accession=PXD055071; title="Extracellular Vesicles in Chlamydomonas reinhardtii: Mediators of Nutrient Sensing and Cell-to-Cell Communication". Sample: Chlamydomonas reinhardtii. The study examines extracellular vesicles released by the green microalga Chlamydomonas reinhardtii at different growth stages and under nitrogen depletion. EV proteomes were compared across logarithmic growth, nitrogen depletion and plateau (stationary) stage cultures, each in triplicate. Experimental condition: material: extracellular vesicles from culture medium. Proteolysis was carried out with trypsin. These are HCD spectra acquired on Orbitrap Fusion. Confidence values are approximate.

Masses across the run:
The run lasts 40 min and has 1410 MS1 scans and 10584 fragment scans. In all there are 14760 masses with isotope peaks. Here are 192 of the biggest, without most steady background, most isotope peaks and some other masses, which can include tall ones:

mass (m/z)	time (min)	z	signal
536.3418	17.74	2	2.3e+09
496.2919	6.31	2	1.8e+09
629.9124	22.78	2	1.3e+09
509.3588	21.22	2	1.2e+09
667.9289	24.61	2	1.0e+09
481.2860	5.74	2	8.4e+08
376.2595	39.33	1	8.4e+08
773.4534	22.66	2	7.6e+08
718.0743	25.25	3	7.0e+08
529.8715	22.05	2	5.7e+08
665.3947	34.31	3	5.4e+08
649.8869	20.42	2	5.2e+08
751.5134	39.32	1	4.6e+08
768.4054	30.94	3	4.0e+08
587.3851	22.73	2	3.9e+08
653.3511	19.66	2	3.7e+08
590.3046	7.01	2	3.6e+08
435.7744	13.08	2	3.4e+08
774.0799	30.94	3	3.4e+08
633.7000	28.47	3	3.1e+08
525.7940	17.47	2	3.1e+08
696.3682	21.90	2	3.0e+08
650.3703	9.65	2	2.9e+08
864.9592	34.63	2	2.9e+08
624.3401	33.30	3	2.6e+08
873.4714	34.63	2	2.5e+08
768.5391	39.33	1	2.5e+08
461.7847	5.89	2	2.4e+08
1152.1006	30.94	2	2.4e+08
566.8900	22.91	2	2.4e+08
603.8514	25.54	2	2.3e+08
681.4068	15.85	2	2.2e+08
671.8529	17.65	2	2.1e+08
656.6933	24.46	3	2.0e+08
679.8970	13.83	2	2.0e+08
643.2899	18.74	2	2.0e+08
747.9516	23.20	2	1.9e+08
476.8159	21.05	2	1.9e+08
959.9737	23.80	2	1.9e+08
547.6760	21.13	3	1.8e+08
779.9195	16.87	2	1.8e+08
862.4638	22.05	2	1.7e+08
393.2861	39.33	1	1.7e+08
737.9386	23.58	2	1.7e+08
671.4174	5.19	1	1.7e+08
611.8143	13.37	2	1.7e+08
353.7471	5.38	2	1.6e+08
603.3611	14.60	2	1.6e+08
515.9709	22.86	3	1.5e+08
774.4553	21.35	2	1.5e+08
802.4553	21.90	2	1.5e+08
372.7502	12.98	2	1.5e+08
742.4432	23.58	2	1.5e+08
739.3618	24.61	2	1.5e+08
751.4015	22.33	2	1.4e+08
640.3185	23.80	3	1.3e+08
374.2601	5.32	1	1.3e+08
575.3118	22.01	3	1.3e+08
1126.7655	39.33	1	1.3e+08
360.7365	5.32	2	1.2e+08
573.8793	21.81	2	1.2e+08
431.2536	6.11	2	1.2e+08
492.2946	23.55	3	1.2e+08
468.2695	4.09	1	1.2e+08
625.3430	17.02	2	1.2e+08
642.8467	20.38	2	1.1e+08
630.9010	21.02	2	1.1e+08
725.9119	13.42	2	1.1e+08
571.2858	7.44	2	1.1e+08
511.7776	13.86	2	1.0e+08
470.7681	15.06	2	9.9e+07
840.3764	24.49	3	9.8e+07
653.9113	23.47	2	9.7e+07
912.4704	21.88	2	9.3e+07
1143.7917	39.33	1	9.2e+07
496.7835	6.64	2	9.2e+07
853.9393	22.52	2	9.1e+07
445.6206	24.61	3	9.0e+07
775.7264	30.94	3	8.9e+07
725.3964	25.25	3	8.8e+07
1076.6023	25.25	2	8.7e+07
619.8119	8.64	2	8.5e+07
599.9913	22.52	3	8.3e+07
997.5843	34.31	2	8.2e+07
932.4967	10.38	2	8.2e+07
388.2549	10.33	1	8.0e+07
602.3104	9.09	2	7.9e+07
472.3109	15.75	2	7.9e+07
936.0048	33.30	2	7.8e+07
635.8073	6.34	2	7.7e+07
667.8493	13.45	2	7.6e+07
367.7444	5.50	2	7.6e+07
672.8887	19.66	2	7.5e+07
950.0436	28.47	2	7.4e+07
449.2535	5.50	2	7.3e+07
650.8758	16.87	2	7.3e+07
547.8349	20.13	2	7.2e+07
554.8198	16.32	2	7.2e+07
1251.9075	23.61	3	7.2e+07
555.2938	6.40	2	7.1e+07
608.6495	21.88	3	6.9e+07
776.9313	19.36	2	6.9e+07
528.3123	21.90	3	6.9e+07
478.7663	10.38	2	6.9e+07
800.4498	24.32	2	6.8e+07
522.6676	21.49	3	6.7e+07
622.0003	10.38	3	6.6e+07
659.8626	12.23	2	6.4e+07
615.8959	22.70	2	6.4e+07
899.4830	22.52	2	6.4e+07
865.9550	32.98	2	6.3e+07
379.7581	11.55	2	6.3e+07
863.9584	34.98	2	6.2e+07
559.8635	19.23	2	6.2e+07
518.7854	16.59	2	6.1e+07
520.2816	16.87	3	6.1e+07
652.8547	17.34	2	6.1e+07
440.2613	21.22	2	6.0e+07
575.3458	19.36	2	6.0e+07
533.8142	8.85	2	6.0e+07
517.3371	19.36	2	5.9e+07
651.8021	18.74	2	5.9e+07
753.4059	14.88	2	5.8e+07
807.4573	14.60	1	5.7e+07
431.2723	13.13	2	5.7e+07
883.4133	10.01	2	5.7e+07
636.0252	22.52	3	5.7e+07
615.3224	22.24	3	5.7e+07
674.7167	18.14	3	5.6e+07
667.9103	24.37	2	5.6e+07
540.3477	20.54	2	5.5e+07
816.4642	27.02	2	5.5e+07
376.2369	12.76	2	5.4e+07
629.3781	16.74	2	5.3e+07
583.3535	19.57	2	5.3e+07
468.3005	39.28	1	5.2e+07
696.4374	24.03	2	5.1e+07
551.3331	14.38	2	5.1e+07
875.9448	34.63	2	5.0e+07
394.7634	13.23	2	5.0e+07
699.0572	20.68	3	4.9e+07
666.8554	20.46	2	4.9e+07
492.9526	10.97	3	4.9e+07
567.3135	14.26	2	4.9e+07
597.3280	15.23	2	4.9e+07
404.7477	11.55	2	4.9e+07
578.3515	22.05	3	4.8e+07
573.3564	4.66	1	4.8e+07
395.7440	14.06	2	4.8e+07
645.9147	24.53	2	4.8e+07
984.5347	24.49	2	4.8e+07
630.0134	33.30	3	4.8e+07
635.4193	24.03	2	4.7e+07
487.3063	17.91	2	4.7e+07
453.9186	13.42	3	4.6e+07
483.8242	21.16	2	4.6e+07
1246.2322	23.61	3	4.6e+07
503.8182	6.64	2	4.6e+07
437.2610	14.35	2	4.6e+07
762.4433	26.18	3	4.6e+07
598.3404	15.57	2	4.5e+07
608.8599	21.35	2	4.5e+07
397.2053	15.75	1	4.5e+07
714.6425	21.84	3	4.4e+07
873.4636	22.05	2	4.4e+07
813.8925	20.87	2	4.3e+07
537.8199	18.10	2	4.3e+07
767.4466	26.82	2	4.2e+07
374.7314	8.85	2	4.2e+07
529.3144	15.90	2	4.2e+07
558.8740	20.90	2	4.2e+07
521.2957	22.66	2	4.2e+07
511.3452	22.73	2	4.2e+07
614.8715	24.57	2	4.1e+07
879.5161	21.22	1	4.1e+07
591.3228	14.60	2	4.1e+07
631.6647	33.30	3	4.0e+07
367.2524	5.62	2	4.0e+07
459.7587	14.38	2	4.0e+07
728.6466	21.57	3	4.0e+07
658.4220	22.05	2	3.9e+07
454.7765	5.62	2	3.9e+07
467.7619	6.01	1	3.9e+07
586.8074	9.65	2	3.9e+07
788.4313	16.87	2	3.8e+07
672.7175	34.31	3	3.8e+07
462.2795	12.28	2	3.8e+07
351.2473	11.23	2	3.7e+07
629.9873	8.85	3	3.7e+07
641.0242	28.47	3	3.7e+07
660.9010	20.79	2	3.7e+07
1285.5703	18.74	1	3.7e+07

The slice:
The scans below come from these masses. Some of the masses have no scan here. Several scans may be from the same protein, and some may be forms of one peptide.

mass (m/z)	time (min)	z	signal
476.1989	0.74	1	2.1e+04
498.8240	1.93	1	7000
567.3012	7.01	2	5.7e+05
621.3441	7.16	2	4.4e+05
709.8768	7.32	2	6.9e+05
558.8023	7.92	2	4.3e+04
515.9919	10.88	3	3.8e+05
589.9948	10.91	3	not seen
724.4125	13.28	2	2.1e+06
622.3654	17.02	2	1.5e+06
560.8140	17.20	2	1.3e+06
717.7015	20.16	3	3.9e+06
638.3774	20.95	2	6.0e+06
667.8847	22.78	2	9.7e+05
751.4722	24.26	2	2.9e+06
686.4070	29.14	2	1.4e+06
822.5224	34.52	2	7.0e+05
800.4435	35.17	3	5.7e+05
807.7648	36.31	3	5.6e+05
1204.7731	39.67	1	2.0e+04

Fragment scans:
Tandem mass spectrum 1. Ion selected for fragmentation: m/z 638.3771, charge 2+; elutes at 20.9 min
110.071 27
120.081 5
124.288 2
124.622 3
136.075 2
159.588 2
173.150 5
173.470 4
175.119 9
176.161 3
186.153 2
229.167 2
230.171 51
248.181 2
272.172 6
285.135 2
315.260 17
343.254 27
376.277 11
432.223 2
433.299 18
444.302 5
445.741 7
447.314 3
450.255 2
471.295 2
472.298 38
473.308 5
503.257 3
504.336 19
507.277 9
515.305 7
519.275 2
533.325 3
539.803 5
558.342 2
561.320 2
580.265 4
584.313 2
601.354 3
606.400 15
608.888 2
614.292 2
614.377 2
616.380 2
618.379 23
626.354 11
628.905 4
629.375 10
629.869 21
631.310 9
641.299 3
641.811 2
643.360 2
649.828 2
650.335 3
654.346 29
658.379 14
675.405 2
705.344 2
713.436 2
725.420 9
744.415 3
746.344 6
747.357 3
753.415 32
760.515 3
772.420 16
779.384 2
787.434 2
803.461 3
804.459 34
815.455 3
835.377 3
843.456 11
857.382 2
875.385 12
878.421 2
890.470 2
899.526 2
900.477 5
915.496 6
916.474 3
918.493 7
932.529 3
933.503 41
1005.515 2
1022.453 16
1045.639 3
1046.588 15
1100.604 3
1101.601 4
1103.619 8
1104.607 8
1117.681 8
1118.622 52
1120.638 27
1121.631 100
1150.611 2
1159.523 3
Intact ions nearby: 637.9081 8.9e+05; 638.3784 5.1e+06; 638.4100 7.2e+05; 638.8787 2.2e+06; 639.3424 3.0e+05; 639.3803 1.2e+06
Best match: (+229.16)-IEWNAGK(+229.16)
How sure: 99%
Source protein: Uncharacterized protein (CHLRE_09g416350v5, A8J513)
Fragment matches: 376.277 is y_1, 433.299 is y_2, 504.336 is y_3, 618.379 is y_4, 804.459 is y_5, 933.503 is y_6, 343.254 is b_1, 472.298 is b_2, 658.379 is b_3, 772.420 is b_4, 843.456 is b_5, 900.477 is b_6, 601.354 is y_4-NH3, 787.434 is y_5-NH3, 915.496 is y_6-H2O, 916.474 is y_6-NH3, 315.260 is a_1, 444.302 is a_2, 629.375 is p-H2O++, 629.869 is p-NH3++, 230.171 is cleaved tag
Probable second peptide in the scan: (+229.16)-GYGFVHFEDQAAADR [z=3] - 175.119 is y_1, 432.223 is y_4, 450.255 is b_2, 503.257 is y_5, 507.277 is b_3, 654.346 is b_4, 746.344 is y_7, 753.415 is b_5, 875.385 is y_8, 890.470 is b_6, 1022.453 is y_9, 1159.523 is y_10

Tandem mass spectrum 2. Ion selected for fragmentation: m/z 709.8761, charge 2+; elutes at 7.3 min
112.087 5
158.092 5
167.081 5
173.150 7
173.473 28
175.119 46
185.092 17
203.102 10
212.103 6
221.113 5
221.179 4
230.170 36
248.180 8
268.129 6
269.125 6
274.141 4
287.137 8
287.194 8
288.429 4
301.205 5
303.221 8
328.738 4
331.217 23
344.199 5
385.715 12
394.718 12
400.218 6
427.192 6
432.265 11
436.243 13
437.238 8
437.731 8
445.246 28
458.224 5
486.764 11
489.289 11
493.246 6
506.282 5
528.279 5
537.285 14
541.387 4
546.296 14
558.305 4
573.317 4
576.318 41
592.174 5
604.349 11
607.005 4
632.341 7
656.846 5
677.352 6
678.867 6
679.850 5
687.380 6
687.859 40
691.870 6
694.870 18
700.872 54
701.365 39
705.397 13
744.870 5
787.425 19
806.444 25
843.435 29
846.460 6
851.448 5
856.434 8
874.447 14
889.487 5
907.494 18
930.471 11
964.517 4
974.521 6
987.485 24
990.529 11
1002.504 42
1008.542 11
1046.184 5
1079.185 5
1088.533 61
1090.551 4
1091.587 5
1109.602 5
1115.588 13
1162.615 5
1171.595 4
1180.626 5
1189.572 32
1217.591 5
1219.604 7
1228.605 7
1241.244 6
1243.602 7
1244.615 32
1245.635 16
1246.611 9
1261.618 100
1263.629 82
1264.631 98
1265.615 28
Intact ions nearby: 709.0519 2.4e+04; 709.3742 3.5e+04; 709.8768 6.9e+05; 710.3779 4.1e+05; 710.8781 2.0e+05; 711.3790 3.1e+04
Best match: (+229.16)-TTGSPNSQIER
How sure: 99%
Source protein: acylphosphatase (CHLRE_12g541850v5, A0A2K3D6U7)
Fragment matches: 175.119 is y_1, 632.341 is y_5, 843.435 is y_7, 930.471 is y_8, 987.485 is y_9, 1088.533 is y_10, 331.217 is b_1, 432.265 is b_2, 489.289 is b_3, 576.318 is b_4, 787.425 is b_6, 874.447 is b_7, 1002.504 is b_8, 1115.588 is b_9, 1244.615 is b_10, 158.092 is y_1-NH3, 287.137 is y_2-NH3, 400.218 is y_3-NH3, 528.279 is y_4-NH3, 558.305 is b_4-H2O, 856.434 is b_7-H2O, 303.221 is a_1, 700.872 is p-H2O++, 701.365 is p-NH3++, 427.192 is internal PNSQ, 458.224 is internal SQIE, 112.087 is R-NH3 immonium, 230.170 is cleaved tag

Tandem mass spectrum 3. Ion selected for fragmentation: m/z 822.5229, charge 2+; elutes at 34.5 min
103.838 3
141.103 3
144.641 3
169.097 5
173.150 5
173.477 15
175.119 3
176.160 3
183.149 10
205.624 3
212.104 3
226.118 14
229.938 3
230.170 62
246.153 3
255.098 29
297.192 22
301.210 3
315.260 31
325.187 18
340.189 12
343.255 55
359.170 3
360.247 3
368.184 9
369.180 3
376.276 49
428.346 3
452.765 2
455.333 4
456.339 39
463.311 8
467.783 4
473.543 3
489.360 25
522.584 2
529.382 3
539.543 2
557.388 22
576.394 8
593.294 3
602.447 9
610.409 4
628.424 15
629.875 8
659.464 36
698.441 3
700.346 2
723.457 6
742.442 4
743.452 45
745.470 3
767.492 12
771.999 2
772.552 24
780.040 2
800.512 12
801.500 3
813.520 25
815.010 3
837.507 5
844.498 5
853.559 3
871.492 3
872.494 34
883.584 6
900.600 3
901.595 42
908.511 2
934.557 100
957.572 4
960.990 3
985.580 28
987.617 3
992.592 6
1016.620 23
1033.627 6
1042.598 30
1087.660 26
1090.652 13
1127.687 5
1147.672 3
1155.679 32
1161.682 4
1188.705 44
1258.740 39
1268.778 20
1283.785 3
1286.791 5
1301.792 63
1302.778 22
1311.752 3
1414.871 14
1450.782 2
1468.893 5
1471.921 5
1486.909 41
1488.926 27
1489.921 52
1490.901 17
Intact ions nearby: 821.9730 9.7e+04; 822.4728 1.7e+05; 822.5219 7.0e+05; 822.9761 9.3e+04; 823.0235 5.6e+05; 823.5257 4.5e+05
Best match: (+229.16)-ILTADELGLLK(+229.16)
How sure: 99%
Source protein: Uncharacterized protein (CHLRE_17g718650v5, A0A2K3CQ53)
Fragment matches: 376.276 is y_1, 489.360 is y_2, 602.447 is y_3, 659.464 is y_4, 772.552 is y_5, 901.595 is y_6, 1016.620 is y_7, 1087.660 is y_8, 1188.705 is y_9, 1301.792 is y_10, 343.255 is b_1, 456.339 is b_2, 557.388 is b_3, 628.424 is b_4, 743.452 is b_5, 872.494 is b_6, 985.580 is b_7, 1042.598 is b_8, 1155.679 is b_9, 1268.778 is b_10, 883.584 is y_6-H2O, 1283.785 is y_10-H2O, 610.409 is b_4-H2O, 315.260 is a_1, 428.346 is a_2, 844.498 is a_6, 1127.687 is a_9, 813.520 is p-H2O++, 230.170 is cleaved tag

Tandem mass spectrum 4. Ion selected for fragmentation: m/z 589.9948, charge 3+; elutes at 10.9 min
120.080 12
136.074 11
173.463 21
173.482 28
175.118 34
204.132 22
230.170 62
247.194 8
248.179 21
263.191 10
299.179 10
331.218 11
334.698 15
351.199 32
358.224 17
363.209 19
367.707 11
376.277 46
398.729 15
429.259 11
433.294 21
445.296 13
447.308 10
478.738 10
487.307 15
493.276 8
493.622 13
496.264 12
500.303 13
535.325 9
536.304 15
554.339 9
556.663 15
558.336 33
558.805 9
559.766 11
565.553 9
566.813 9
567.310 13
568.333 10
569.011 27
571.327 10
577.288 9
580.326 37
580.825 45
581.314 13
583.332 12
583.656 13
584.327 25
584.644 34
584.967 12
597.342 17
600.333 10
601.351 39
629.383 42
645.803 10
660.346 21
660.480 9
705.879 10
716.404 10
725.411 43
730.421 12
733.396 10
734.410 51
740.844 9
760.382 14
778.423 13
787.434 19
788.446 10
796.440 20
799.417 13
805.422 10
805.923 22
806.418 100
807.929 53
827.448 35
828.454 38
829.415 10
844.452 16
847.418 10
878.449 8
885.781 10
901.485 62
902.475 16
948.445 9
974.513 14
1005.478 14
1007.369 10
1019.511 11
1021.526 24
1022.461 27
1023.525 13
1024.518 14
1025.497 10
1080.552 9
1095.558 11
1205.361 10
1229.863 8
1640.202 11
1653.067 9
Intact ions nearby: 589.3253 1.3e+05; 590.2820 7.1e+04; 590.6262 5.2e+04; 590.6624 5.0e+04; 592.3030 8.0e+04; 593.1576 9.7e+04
Best match: (+229.16)-QPAAAGAAGGGGGTAAVVR
How sure: 99%
Source protein: microtubule-severing ATPase (CHLRE_16g650151v5, A0A2K3CST1)
Fragment matches: 175.118 is y_1, 730.421 is y_8, 787.434 is y_9, 844.452 is y_10, 901.485 is y_11, 705.879 is y_18++, 358.224 is b_1, 597.342 is b_4, 725.411 is b_6, 796.440 is b_7, 1095.558 is b_12, 827.448 is y_10-NH3, 580.326 is b_4-NH3, 778.423 is b_7-H2O, 1021.526 is b_11-NH3, 584.327 is p-NH3+++, 230.170 is cleaved tag

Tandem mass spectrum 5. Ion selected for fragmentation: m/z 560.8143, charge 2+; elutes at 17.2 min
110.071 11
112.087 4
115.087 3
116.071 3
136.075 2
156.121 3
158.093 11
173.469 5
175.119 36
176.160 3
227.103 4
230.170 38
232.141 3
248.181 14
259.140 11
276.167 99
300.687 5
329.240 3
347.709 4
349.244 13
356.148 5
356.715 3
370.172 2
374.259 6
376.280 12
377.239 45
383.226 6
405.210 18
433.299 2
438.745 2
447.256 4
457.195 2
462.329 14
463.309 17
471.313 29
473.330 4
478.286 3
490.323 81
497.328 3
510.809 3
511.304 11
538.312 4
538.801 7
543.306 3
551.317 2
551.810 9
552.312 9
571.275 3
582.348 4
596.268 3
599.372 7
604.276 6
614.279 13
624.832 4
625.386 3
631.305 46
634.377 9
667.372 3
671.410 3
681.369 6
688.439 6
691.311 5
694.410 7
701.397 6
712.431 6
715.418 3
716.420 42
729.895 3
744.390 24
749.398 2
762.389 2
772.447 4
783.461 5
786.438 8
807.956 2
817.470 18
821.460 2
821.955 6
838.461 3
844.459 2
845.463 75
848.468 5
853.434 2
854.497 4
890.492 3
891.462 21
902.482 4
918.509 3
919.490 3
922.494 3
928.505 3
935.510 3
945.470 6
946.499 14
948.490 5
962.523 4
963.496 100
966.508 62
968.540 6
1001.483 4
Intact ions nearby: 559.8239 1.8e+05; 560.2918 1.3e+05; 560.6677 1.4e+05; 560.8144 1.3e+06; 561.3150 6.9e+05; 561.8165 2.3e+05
Best match: (+229.16)-FIPEETR
How sure: 95%
Source protein: Molybdate-anion transporter (CHLRE_16g695500v5, A0A2K3CSB9)
Fragment matches: 175.119 is y_1, 276.167 is y_2, 405.210 is y_3, 631.305 is y_5, 744.390 is y_6, 377.239 is b_1, 490.323 is b_2, 716.420 is b_4, 845.463 is b_5, 158.093 is y_1-NH3, 259.140 is y_2-NH3, 614.279 is y_5-NH3, 928.505 is b_6-H2O, 349.244 is a_1, 462.329 is a_2, 817.470 is a_5, 551.810 is p-H2O++, 227.103 is internal PE, 356.148 is internal PEE, 457.195 is internal PEET, 112.087 is R-NH3 immonium, 230.170 is cleaved tag, 552.312 is p-H2O++ iso1

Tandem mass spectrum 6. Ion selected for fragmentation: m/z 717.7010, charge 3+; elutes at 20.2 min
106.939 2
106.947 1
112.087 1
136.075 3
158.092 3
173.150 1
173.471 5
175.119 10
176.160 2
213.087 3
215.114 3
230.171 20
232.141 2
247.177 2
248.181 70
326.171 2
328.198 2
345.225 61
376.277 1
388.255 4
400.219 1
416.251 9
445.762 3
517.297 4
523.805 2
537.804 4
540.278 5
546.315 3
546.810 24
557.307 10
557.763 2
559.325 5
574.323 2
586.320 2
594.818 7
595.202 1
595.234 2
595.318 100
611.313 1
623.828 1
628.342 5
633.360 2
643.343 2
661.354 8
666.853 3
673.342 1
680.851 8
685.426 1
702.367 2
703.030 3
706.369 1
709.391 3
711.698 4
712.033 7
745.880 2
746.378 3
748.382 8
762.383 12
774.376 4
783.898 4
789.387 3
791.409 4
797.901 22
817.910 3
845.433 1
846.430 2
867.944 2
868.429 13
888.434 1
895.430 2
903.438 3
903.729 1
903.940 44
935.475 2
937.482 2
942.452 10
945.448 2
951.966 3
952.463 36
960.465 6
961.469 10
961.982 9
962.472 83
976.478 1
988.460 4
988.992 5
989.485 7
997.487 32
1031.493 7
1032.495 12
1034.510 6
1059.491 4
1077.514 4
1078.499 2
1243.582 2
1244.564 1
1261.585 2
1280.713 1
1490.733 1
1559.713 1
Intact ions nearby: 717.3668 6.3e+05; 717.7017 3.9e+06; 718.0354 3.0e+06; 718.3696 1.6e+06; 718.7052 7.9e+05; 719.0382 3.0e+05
Best match: none found

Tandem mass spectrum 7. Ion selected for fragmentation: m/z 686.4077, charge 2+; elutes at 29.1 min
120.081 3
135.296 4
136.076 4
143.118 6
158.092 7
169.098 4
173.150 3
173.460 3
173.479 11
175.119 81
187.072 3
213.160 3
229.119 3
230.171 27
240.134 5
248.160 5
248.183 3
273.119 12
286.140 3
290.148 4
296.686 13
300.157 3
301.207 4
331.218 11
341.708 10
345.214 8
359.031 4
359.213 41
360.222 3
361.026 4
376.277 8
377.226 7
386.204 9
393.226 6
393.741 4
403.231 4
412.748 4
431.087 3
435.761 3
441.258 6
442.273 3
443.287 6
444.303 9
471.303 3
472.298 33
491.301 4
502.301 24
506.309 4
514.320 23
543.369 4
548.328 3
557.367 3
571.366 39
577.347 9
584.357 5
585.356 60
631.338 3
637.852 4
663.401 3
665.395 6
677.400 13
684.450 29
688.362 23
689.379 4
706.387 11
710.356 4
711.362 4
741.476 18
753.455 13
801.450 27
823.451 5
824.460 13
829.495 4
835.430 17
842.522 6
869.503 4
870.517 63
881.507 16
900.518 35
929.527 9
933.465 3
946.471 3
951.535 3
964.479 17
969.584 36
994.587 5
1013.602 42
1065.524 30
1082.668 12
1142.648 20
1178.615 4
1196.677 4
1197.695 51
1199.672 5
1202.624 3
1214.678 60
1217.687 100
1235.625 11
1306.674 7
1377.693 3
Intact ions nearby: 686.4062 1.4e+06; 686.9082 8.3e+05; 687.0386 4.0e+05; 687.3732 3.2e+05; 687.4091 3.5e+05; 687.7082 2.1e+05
Best match: (+229.16)-EIVLGEVLDR
How sure: 99%
Source protein: microtubule-severing ATPase (CHLRE_16g650151v5, A0A2K3CST1)
Fragment matches: 175.119 is y_1, 290.148 is y_2, 403.231 is y_3, 502.301 is y_4, 631.338 is y_5, 688.362 is y_6, 801.450 is y_7, 900.518 is y_8, 1013.602 is y_9, 359.213 is b_1, 472.298 is b_2, 571.366 is b_3, 684.450 is b_4, 741.476 is b_5, 870.517 is b_6, 969.584 is b_7, 1082.668 is b_8, 1197.695 is b_9, 158.092 is y_1-NH3, 273.119 is y_2-NH3, 386.204 is y_3-NH3, 331.218 is a_1, 444.303 is a_2, 543.369 is a_3, 842.522 is a_6, 677.400 is p-H2O++, 187.072 is internal GE, 213.160 is internal IV, 229.119 is internal EV, 286.140 is internal GEV, 300.157 is internal LGE, 230.171 is cleaved tag
Probable second peptide in the scan: (+229.16)-AAAAAPAAGLTEEEALFAR [z=3] - 393.226 is y_3, 506.309 is y_4, 514.320 is b_4, 577.347 is y_5, 585.356 is b_5, 706.387 is y_6, 835.430 is y_7, 881.507 is b_9, 964.479 is y_8, 994.587 is b_10, 1065.524 is y_9, 1178.615 is y_10, 1235.625 is y_11, 1306.674 is y_12

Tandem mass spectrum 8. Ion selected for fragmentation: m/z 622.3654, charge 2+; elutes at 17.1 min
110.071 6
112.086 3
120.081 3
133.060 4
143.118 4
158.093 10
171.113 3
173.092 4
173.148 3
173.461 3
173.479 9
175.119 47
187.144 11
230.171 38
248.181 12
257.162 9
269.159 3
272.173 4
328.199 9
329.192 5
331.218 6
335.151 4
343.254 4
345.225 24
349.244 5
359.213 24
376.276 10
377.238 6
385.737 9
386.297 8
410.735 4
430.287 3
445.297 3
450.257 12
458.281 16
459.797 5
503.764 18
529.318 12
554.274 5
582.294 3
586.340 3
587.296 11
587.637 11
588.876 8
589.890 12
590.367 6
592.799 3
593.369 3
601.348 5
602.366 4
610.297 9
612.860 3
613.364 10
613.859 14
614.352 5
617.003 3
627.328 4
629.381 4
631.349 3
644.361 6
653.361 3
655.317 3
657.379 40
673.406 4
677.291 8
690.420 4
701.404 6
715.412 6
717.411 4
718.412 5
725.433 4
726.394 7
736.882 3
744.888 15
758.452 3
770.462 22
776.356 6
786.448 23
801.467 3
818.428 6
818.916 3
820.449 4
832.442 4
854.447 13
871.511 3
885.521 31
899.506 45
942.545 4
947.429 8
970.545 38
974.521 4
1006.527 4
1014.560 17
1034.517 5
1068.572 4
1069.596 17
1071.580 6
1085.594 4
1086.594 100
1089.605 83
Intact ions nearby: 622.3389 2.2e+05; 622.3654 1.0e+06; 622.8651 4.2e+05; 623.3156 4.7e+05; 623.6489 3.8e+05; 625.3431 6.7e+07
Best match: (+229.16)-EVAQLEAVR
How sure: 99%
Source protein: Tektin (CHLREDRAFT_24358, A8J8F6)
Fragment matches: 175.119 is y_1, 345.225 is y_3, 715.412 is y_6, 786.448 is y_7, 885.521 is y_8, 359.213 is b_1, 458.281 is b_2, 529.318 is b_3, 657.379 is b_4, 770.462 is b_5, 899.506 is b_6, 970.545 is b_7, 158.093 is y_1-NH3, 257.162 is y_2-NH3, 328.199 is y_3-NH3, 331.218 is a_1, 430.287 is a_2, 629.381 is a_4, 871.511 is a_6, 942.545 is a_7, 613.364 is p-H2O++, 112.086 is R-NH3 immonium, 230.171 is cleaved tag

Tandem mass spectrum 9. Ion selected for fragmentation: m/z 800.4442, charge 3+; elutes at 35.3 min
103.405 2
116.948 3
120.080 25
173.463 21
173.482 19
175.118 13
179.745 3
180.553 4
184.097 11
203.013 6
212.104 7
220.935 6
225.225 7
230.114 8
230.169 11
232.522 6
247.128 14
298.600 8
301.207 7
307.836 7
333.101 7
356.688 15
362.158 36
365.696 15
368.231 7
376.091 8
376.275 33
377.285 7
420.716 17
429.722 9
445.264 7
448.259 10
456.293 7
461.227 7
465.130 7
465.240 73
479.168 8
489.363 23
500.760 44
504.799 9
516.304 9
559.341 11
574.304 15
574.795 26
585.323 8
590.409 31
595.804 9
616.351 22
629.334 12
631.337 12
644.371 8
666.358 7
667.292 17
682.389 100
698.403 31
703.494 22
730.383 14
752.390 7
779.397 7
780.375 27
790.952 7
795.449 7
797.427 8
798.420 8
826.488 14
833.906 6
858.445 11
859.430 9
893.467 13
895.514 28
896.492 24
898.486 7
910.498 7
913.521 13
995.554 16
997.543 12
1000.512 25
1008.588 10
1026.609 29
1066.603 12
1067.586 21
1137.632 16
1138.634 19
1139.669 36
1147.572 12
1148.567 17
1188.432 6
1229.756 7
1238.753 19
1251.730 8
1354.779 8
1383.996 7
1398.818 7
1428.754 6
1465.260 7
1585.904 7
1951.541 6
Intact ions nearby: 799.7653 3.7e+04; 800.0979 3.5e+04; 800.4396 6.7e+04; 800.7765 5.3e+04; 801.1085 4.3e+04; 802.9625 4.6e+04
Best match: (+229.16)-APC(+57.02)ATQAAFLAAVVDPEAPLR picked at isotope +2
How sure: 90%
Source protein: C-type lectin domain-containing protein (CHLRE_01g024650v5, A0A2K3E6A5)
Fragment matches: 175.118 is y_1, 456.293 is y_4, 682.389 is y_6, 797.427 is y_7, 896.492 is y_8, 995.554 is y_9, 1066.603 is y_10, 1137.632 is y_11, 301.207 is b_1, 629.334 is b_4, 730.383 is b_5, 858.445 is b_6, 1000.512 is b_8, 1147.572 is b_9, 368.231 is y_3-NH3, 779.397 is y_7-H2O, 780.375 is y_7-NH3, 120.080 is F immonium, 230.169 is cleaved tag, 1138.634 is y_11 iso1, 1148.567 is b_9 iso1

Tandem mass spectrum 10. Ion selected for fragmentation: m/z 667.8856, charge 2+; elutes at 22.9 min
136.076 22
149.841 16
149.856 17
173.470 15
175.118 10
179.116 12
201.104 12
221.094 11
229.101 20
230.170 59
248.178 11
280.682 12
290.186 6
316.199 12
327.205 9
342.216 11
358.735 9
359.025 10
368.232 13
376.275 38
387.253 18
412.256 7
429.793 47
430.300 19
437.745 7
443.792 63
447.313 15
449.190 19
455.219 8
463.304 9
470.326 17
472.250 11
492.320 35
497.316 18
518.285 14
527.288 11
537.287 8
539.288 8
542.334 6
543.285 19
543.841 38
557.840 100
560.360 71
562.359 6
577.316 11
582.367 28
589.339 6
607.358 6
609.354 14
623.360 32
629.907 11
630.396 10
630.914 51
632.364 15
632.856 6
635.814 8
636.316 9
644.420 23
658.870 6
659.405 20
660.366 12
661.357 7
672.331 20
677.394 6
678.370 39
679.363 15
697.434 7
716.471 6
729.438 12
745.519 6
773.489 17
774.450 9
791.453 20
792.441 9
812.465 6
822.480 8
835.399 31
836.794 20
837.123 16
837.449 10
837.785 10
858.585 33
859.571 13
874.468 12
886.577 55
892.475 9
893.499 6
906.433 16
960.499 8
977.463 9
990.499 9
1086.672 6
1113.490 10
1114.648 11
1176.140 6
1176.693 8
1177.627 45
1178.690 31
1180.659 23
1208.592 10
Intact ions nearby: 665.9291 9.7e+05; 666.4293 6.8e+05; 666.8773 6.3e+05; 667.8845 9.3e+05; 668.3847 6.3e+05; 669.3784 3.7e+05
Best match: (+229.16)-K(+229.16)EGLPMMA
How sure: 95%
Source protein: Histone H2A (CHLRE_13g567700v5, A8HRZ9)
Fragment matches: 221.094 is y_2, 449.190 is y_4, 716.471 is b_2, 773.489 is b_3, 886.577 is b_4, 443.792 is b_4++, 492.320 is b_5++, 557.840 is b_6++, 623.360 is b_7++, 858.585 is a_4, 230.170 is cleaved tag

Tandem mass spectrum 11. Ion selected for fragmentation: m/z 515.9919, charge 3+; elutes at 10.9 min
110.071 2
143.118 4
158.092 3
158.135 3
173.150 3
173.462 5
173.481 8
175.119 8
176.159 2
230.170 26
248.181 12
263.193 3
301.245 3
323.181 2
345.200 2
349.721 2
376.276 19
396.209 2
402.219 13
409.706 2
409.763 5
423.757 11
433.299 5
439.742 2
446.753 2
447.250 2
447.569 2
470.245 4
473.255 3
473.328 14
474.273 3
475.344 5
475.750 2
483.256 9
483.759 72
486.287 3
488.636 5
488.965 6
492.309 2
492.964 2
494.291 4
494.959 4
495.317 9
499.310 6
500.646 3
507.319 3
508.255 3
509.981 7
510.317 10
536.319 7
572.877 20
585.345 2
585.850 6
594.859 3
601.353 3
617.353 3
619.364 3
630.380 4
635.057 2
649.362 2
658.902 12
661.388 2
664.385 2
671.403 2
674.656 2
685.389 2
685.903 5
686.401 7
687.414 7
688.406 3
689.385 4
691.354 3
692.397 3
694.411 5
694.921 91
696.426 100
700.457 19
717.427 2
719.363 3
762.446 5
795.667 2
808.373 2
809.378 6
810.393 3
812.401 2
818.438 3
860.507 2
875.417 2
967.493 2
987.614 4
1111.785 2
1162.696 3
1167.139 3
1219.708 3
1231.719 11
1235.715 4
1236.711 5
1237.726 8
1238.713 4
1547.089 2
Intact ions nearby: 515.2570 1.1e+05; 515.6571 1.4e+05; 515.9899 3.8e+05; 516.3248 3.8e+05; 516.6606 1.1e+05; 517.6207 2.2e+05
Best match: (+229.16)-GDSK(+229.16)PQVK(+229.16)
How sure: 60%
Other candidates: other 40%
Source protein: Uncharacterized protein (CHLRE_09g416350v5, A8J513), if the peptide is right
Fragment matches: 376.276 is y_1, 475.344 is y_2, 700.457 is y_4, 572.877 is y_6++, 402.219 is b_2, 423.757 is b_4++, 536.319 is b_6++, 585.850 is b_7++, 509.981 is p-H2O+++, 510.317 is p-NH3+++, 230.170 is cleaved tag

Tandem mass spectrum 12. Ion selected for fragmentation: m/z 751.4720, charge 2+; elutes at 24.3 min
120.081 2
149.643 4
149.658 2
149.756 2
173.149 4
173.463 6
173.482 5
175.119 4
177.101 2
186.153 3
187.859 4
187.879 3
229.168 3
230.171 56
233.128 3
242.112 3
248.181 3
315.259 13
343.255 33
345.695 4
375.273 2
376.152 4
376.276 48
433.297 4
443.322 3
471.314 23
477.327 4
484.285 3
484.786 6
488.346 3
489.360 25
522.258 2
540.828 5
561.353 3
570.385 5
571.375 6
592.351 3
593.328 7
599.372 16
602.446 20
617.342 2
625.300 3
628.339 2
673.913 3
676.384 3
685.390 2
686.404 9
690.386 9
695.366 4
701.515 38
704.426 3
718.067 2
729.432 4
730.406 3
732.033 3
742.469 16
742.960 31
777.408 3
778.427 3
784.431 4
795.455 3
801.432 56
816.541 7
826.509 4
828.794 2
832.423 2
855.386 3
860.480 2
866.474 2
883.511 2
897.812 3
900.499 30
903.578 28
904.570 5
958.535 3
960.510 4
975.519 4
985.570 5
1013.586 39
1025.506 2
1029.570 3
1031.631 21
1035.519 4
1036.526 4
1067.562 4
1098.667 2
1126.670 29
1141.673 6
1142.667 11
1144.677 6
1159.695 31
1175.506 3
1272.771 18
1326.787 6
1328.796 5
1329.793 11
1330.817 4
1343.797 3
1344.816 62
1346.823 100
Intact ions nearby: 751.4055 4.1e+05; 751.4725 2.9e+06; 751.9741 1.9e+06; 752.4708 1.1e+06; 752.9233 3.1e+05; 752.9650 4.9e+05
Best match: (+229.16)-LQQSDVLLK(+229.16)
How sure: 99%
Source protein: Uncharacterized protein (CHLRE_01g009500v5, A0A2K3E5B6)
Fragment matches: 376.276 is y_1, 489.360 is y_2, 602.446 is y_3, 701.515 is y_4, 816.541 is y_5, 903.578 is y_6, 1031.631 is y_7, 1159.695 is y_8, 343.255 is b_1, 471.314 is b_2, 599.372 is b_3, 686.404 is b_4, 801.432 is b_5, 900.499 is b_6, 1013.586 is b_7, 1126.670 is b_8, 1141.673 is y_8-H2O, 1142.667 is y_8-NH3, 315.259 is a_1, 443.322 is a_2, 571.375 is a_3, 1098.667 is a_8, 742.469 is p-H2O++, 742.960 is p-NH3++, 230.171 is cleaved tag

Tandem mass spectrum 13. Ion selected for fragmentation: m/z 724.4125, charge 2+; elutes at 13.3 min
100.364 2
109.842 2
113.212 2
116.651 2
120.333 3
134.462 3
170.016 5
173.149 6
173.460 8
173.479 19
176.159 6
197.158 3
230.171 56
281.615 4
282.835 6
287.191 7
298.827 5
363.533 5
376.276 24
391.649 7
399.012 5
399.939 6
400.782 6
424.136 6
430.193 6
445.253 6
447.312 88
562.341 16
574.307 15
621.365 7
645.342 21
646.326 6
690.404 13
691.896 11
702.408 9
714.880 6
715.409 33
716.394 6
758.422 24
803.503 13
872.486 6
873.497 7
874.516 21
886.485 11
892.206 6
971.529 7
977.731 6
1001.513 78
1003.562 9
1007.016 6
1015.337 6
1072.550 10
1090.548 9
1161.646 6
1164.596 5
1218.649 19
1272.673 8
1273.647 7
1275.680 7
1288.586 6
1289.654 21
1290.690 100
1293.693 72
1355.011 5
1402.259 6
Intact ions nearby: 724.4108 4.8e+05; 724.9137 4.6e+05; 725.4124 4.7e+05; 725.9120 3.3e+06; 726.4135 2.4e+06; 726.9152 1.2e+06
Best match: (+229.16)-GGTEALQDAK(+229.16)
How sure: 99%
Source protein: Uncharacterized protein (CHLRE_13g588550v5, A8HUY7)
Fragment matches: 376.276 is y_1, 447.312 is y_2, 562.341 is y_3, 690.404 is y_4, 874.516 is y_6, 1003.562 is y_7, 1161.646 is y_9, 287.191 is b_1, 445.253 is b_3, 574.307 is b_4, 645.342 is b_5, 758.422 is b_6, 886.485 is b_7, 1001.513 is b_8, 1072.550 is b_9, 715.409 is p-H2O++, 230.171 is cleaved tag

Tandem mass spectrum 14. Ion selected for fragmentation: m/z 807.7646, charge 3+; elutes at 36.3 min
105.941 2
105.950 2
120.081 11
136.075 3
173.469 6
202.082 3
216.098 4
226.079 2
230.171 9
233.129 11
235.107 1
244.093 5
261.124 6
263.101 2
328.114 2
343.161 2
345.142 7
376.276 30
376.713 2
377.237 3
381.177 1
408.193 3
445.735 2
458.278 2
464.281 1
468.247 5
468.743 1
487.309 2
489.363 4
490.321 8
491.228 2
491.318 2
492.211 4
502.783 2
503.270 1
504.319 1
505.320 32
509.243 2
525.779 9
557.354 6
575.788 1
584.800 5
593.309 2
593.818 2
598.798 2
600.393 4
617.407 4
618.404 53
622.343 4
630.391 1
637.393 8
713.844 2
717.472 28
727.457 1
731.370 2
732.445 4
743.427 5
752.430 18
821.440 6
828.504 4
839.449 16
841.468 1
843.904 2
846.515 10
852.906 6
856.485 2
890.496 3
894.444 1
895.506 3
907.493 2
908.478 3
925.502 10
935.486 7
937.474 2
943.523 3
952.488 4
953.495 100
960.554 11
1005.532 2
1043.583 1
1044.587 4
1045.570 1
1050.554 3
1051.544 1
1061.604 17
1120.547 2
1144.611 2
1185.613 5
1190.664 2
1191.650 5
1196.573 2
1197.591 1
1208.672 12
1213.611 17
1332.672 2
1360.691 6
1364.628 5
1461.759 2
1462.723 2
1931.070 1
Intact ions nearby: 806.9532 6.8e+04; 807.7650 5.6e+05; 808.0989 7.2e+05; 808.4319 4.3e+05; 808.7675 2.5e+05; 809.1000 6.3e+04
Best match: (+229.16)-FLFDSNPYFTNEVLEK(+229.16)
How sure: 99%
Source protein: Uncharacterized protein (CHLRE_09g416350v5, A8J513)
Fragment matches: 376.276 is y_1, 505.320 is y_2, 618.404 is y_3, 717.472 is y_4, 846.515 is y_5, 960.554 is y_6, 1061.604 is y_7, 1208.672 is y_8, 377.237 is b_1, 490.321 is b_2, 637.393 is b_3, 839.449 is b_5, 953.495 is b_6, 1050.554 is b_7, 1213.611 is b_8, 1360.691 is b_9, 487.309 is y_2-H2O, 600.393 is y_3-H2O, 828.504 is y_5-H2O, 943.523 is y_6-NH3, 1043.583 is y_7-H2O, 1044.587 is y_7-NH3, 1190.664 is y_8-H2O, 1191.650 is y_8-NH3, 821.440 is b_5-H2O, 935.486 is b_6-H2O, 1196.573 is b_8-NH3, 925.502 is a_6, 1185.613 is a_8, 202.082 is internal SN, 216.098 is internal TN, 233.129 is internal PY-CO, 235.107 is internal FD-CO, 244.093 is internal NE, 261.124 is internal PY, 263.101 is internal FD, 343.161 is internal NEV, 345.142 is internal TNE, 408.193 is internal PYF, 492.211 is internal FTNE, 509.243 is internal PYFT, 120.081 is F immonium, 136.075 is Y immonium, 230.171 is cleaved tag

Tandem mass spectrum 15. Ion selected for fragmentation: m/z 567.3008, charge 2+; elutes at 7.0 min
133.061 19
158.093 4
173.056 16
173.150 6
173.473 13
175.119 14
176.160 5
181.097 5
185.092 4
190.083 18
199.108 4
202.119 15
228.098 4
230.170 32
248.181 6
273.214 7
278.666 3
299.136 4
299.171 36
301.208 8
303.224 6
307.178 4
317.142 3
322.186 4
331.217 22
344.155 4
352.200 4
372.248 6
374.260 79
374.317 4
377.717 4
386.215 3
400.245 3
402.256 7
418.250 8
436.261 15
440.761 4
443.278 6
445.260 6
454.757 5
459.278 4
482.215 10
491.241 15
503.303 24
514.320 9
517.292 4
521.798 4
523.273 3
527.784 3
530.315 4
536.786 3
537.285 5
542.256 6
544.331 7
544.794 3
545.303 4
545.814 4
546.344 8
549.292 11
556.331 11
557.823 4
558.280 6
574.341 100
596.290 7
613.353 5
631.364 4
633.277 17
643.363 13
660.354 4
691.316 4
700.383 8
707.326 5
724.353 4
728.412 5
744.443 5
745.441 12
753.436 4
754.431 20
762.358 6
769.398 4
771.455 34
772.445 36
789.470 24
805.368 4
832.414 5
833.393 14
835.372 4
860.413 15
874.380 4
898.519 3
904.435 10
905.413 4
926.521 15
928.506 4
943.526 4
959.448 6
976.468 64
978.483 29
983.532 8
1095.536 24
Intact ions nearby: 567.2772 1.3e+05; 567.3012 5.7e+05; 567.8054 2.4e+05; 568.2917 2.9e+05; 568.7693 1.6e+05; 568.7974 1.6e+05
Best match: (+229.16)-AAAAEGC(+57.02)VR
How sure: 90%
Source protein: Histone deacetylase domain-containing protein (CHLRE_11g477800v5, A0A2K3D8H4)
Fragment matches: 175.119 is y_1, 491.241 is y_4, 691.316 is y_6, 762.358 is y_7, 833.393 is y_8, 301.208 is b_1, 372.248 is b_2, 443.278 is b_3, 514.320 is b_4, 643.363 is b_5, 700.383 is b_6, 860.413 is b_7, 158.093 is y_1-NH3, 273.214 is a_1, 832.414 is a_7, 230.170 is cleaved tag

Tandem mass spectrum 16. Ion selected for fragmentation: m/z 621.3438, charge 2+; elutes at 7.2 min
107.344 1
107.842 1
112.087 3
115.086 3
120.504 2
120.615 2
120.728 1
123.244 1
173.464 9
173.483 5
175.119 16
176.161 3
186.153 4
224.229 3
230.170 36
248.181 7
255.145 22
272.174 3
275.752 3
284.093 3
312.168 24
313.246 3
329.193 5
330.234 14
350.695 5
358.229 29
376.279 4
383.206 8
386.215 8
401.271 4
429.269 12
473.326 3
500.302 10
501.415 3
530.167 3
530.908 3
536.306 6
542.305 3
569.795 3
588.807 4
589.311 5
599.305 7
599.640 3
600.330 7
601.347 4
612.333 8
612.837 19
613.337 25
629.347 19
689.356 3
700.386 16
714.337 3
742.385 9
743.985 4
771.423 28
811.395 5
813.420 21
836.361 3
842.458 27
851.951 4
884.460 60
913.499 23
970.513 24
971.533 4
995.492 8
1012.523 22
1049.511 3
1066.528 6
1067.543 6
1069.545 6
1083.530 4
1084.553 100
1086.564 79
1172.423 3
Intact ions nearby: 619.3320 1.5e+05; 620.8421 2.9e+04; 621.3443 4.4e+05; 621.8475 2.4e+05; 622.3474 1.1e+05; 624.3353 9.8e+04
Best match: (+229.16)-QAAEAAAAGPR
How sure: 99%
Source protein: Protein arginine N-methyltransferase (CHLRE_03g176550v5, A0A2K3DXG2)
Fragment matches: 175.119 is y_1, 272.174 is y_2, 329.193 is y_3, 542.305 is y_6, 613.337 is y_7, 742.385 is y_8, 813.420 is y_9, 884.460 is y_10, 358.229 is b_1, 429.269 is b_2, 500.302 is b_3, 629.347 is b_4, 700.386 is b_5, 771.423 is b_6, 842.458 is b_7, 913.499 is b_8, 970.513 is b_9, 255.145 is y_2-NH3, 312.168 is y_3-NH3, 383.206 is y_4-NH3, 330.234 is a_1, 401.271 is a_2, 601.347 is a_4, 612.333 is p-H2O++, 612.837 is p-NH3++, 112.087 is R-NH3 immonium, 230.170 is cleaved tag

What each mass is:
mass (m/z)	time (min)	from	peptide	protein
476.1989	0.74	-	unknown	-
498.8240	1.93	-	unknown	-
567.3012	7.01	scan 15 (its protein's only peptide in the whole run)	(+229.16)-AAAAEGC(+57.02)VR	Histone deacetylase domain-containing protein (A0A2K3D8H4) (rests on one peptide)
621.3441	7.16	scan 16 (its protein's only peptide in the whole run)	(+229.16)-QAAEAAAAGPR	Protein arginine N-methyltransferase (A0A2K3DXG2) (rests on one peptide)
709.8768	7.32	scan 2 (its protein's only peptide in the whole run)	(+229.16)-TTGSPNSQIER	acylphosphatase (A0A2K3D6U7) (rests on one peptide)
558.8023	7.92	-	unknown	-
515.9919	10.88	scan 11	(+229.16)-GDSK(+229.16)PQVK(+229.16) (uncertain)	Uncharacterized protein (A8J513), if the peptide is right
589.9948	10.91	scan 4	(+229.16)-QPAAAGAAGGGGGTAAVVR	microtubule-severing ATPase (A0A2K3CST1)
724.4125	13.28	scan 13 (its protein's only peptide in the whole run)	(+229.16)-GGTEALQDAK(+229.16)	Uncharacterized protein (A8HUY7) (rests on one peptide)
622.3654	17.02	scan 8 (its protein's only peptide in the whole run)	(+229.16)-EVAQLEAVR	CHLREDRAFT_24358 (rests on one peptide)
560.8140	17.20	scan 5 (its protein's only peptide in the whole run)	(+229.16)-FIPEETR	Molybdate-anion transporter (A0A2K3CSB9) (rests on one peptide)
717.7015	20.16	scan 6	unknown	-
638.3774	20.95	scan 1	(+229.16)-IEWNAGK(+229.16)	Uncharacterized protein (A8J513)
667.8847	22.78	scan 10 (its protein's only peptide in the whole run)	(+229.16)-K(+229.16)EGLPMMA	Histone H2A (A8HRZ9) (rests on one peptide)
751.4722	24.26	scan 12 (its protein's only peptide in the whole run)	(+229.16)-LQQSDVLLK(+229.16)	Uncharacterized protein (A0A2K3E5B6) (rests on one peptide)
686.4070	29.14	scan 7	(+229.16)-EIVLGEVLDR	microtubule-severing ATPase (A0A2K3CST1)
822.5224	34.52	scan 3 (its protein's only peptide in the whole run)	(+229.16)-ILTADELGLLK(+229.16)	Uncharacterized protein (A0A2K3CQ53) (rests on one peptide)
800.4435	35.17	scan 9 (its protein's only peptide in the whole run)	(+229.16)-APC(+57.02)ATQAAFLAAVVDPEAPLR picked at isotope +2	C-type lectin domain-containing protein (A0A2K3E6A5) (rests on one peptide)
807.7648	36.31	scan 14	(+229.16)-FLFDSNPYFTNEVLEK(+229.16)	Uncharacterized protein (A8J513)
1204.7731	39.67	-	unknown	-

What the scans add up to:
- Scans 1 and 14: 2 peptides of Uncharacterized protein (CHLRE_09g416350v5, A8J513). These scans cover residues 153-168 and 188-194 of its 334 residues. Scan 11 may belong here too.
- Scans 4 and 7: 2 peptides of microtubule-severing ATPase (CHLRE_16g650151v5, A0A2K3CST1). These scans cover residues 187-205 and 234-243 of its 524 residues.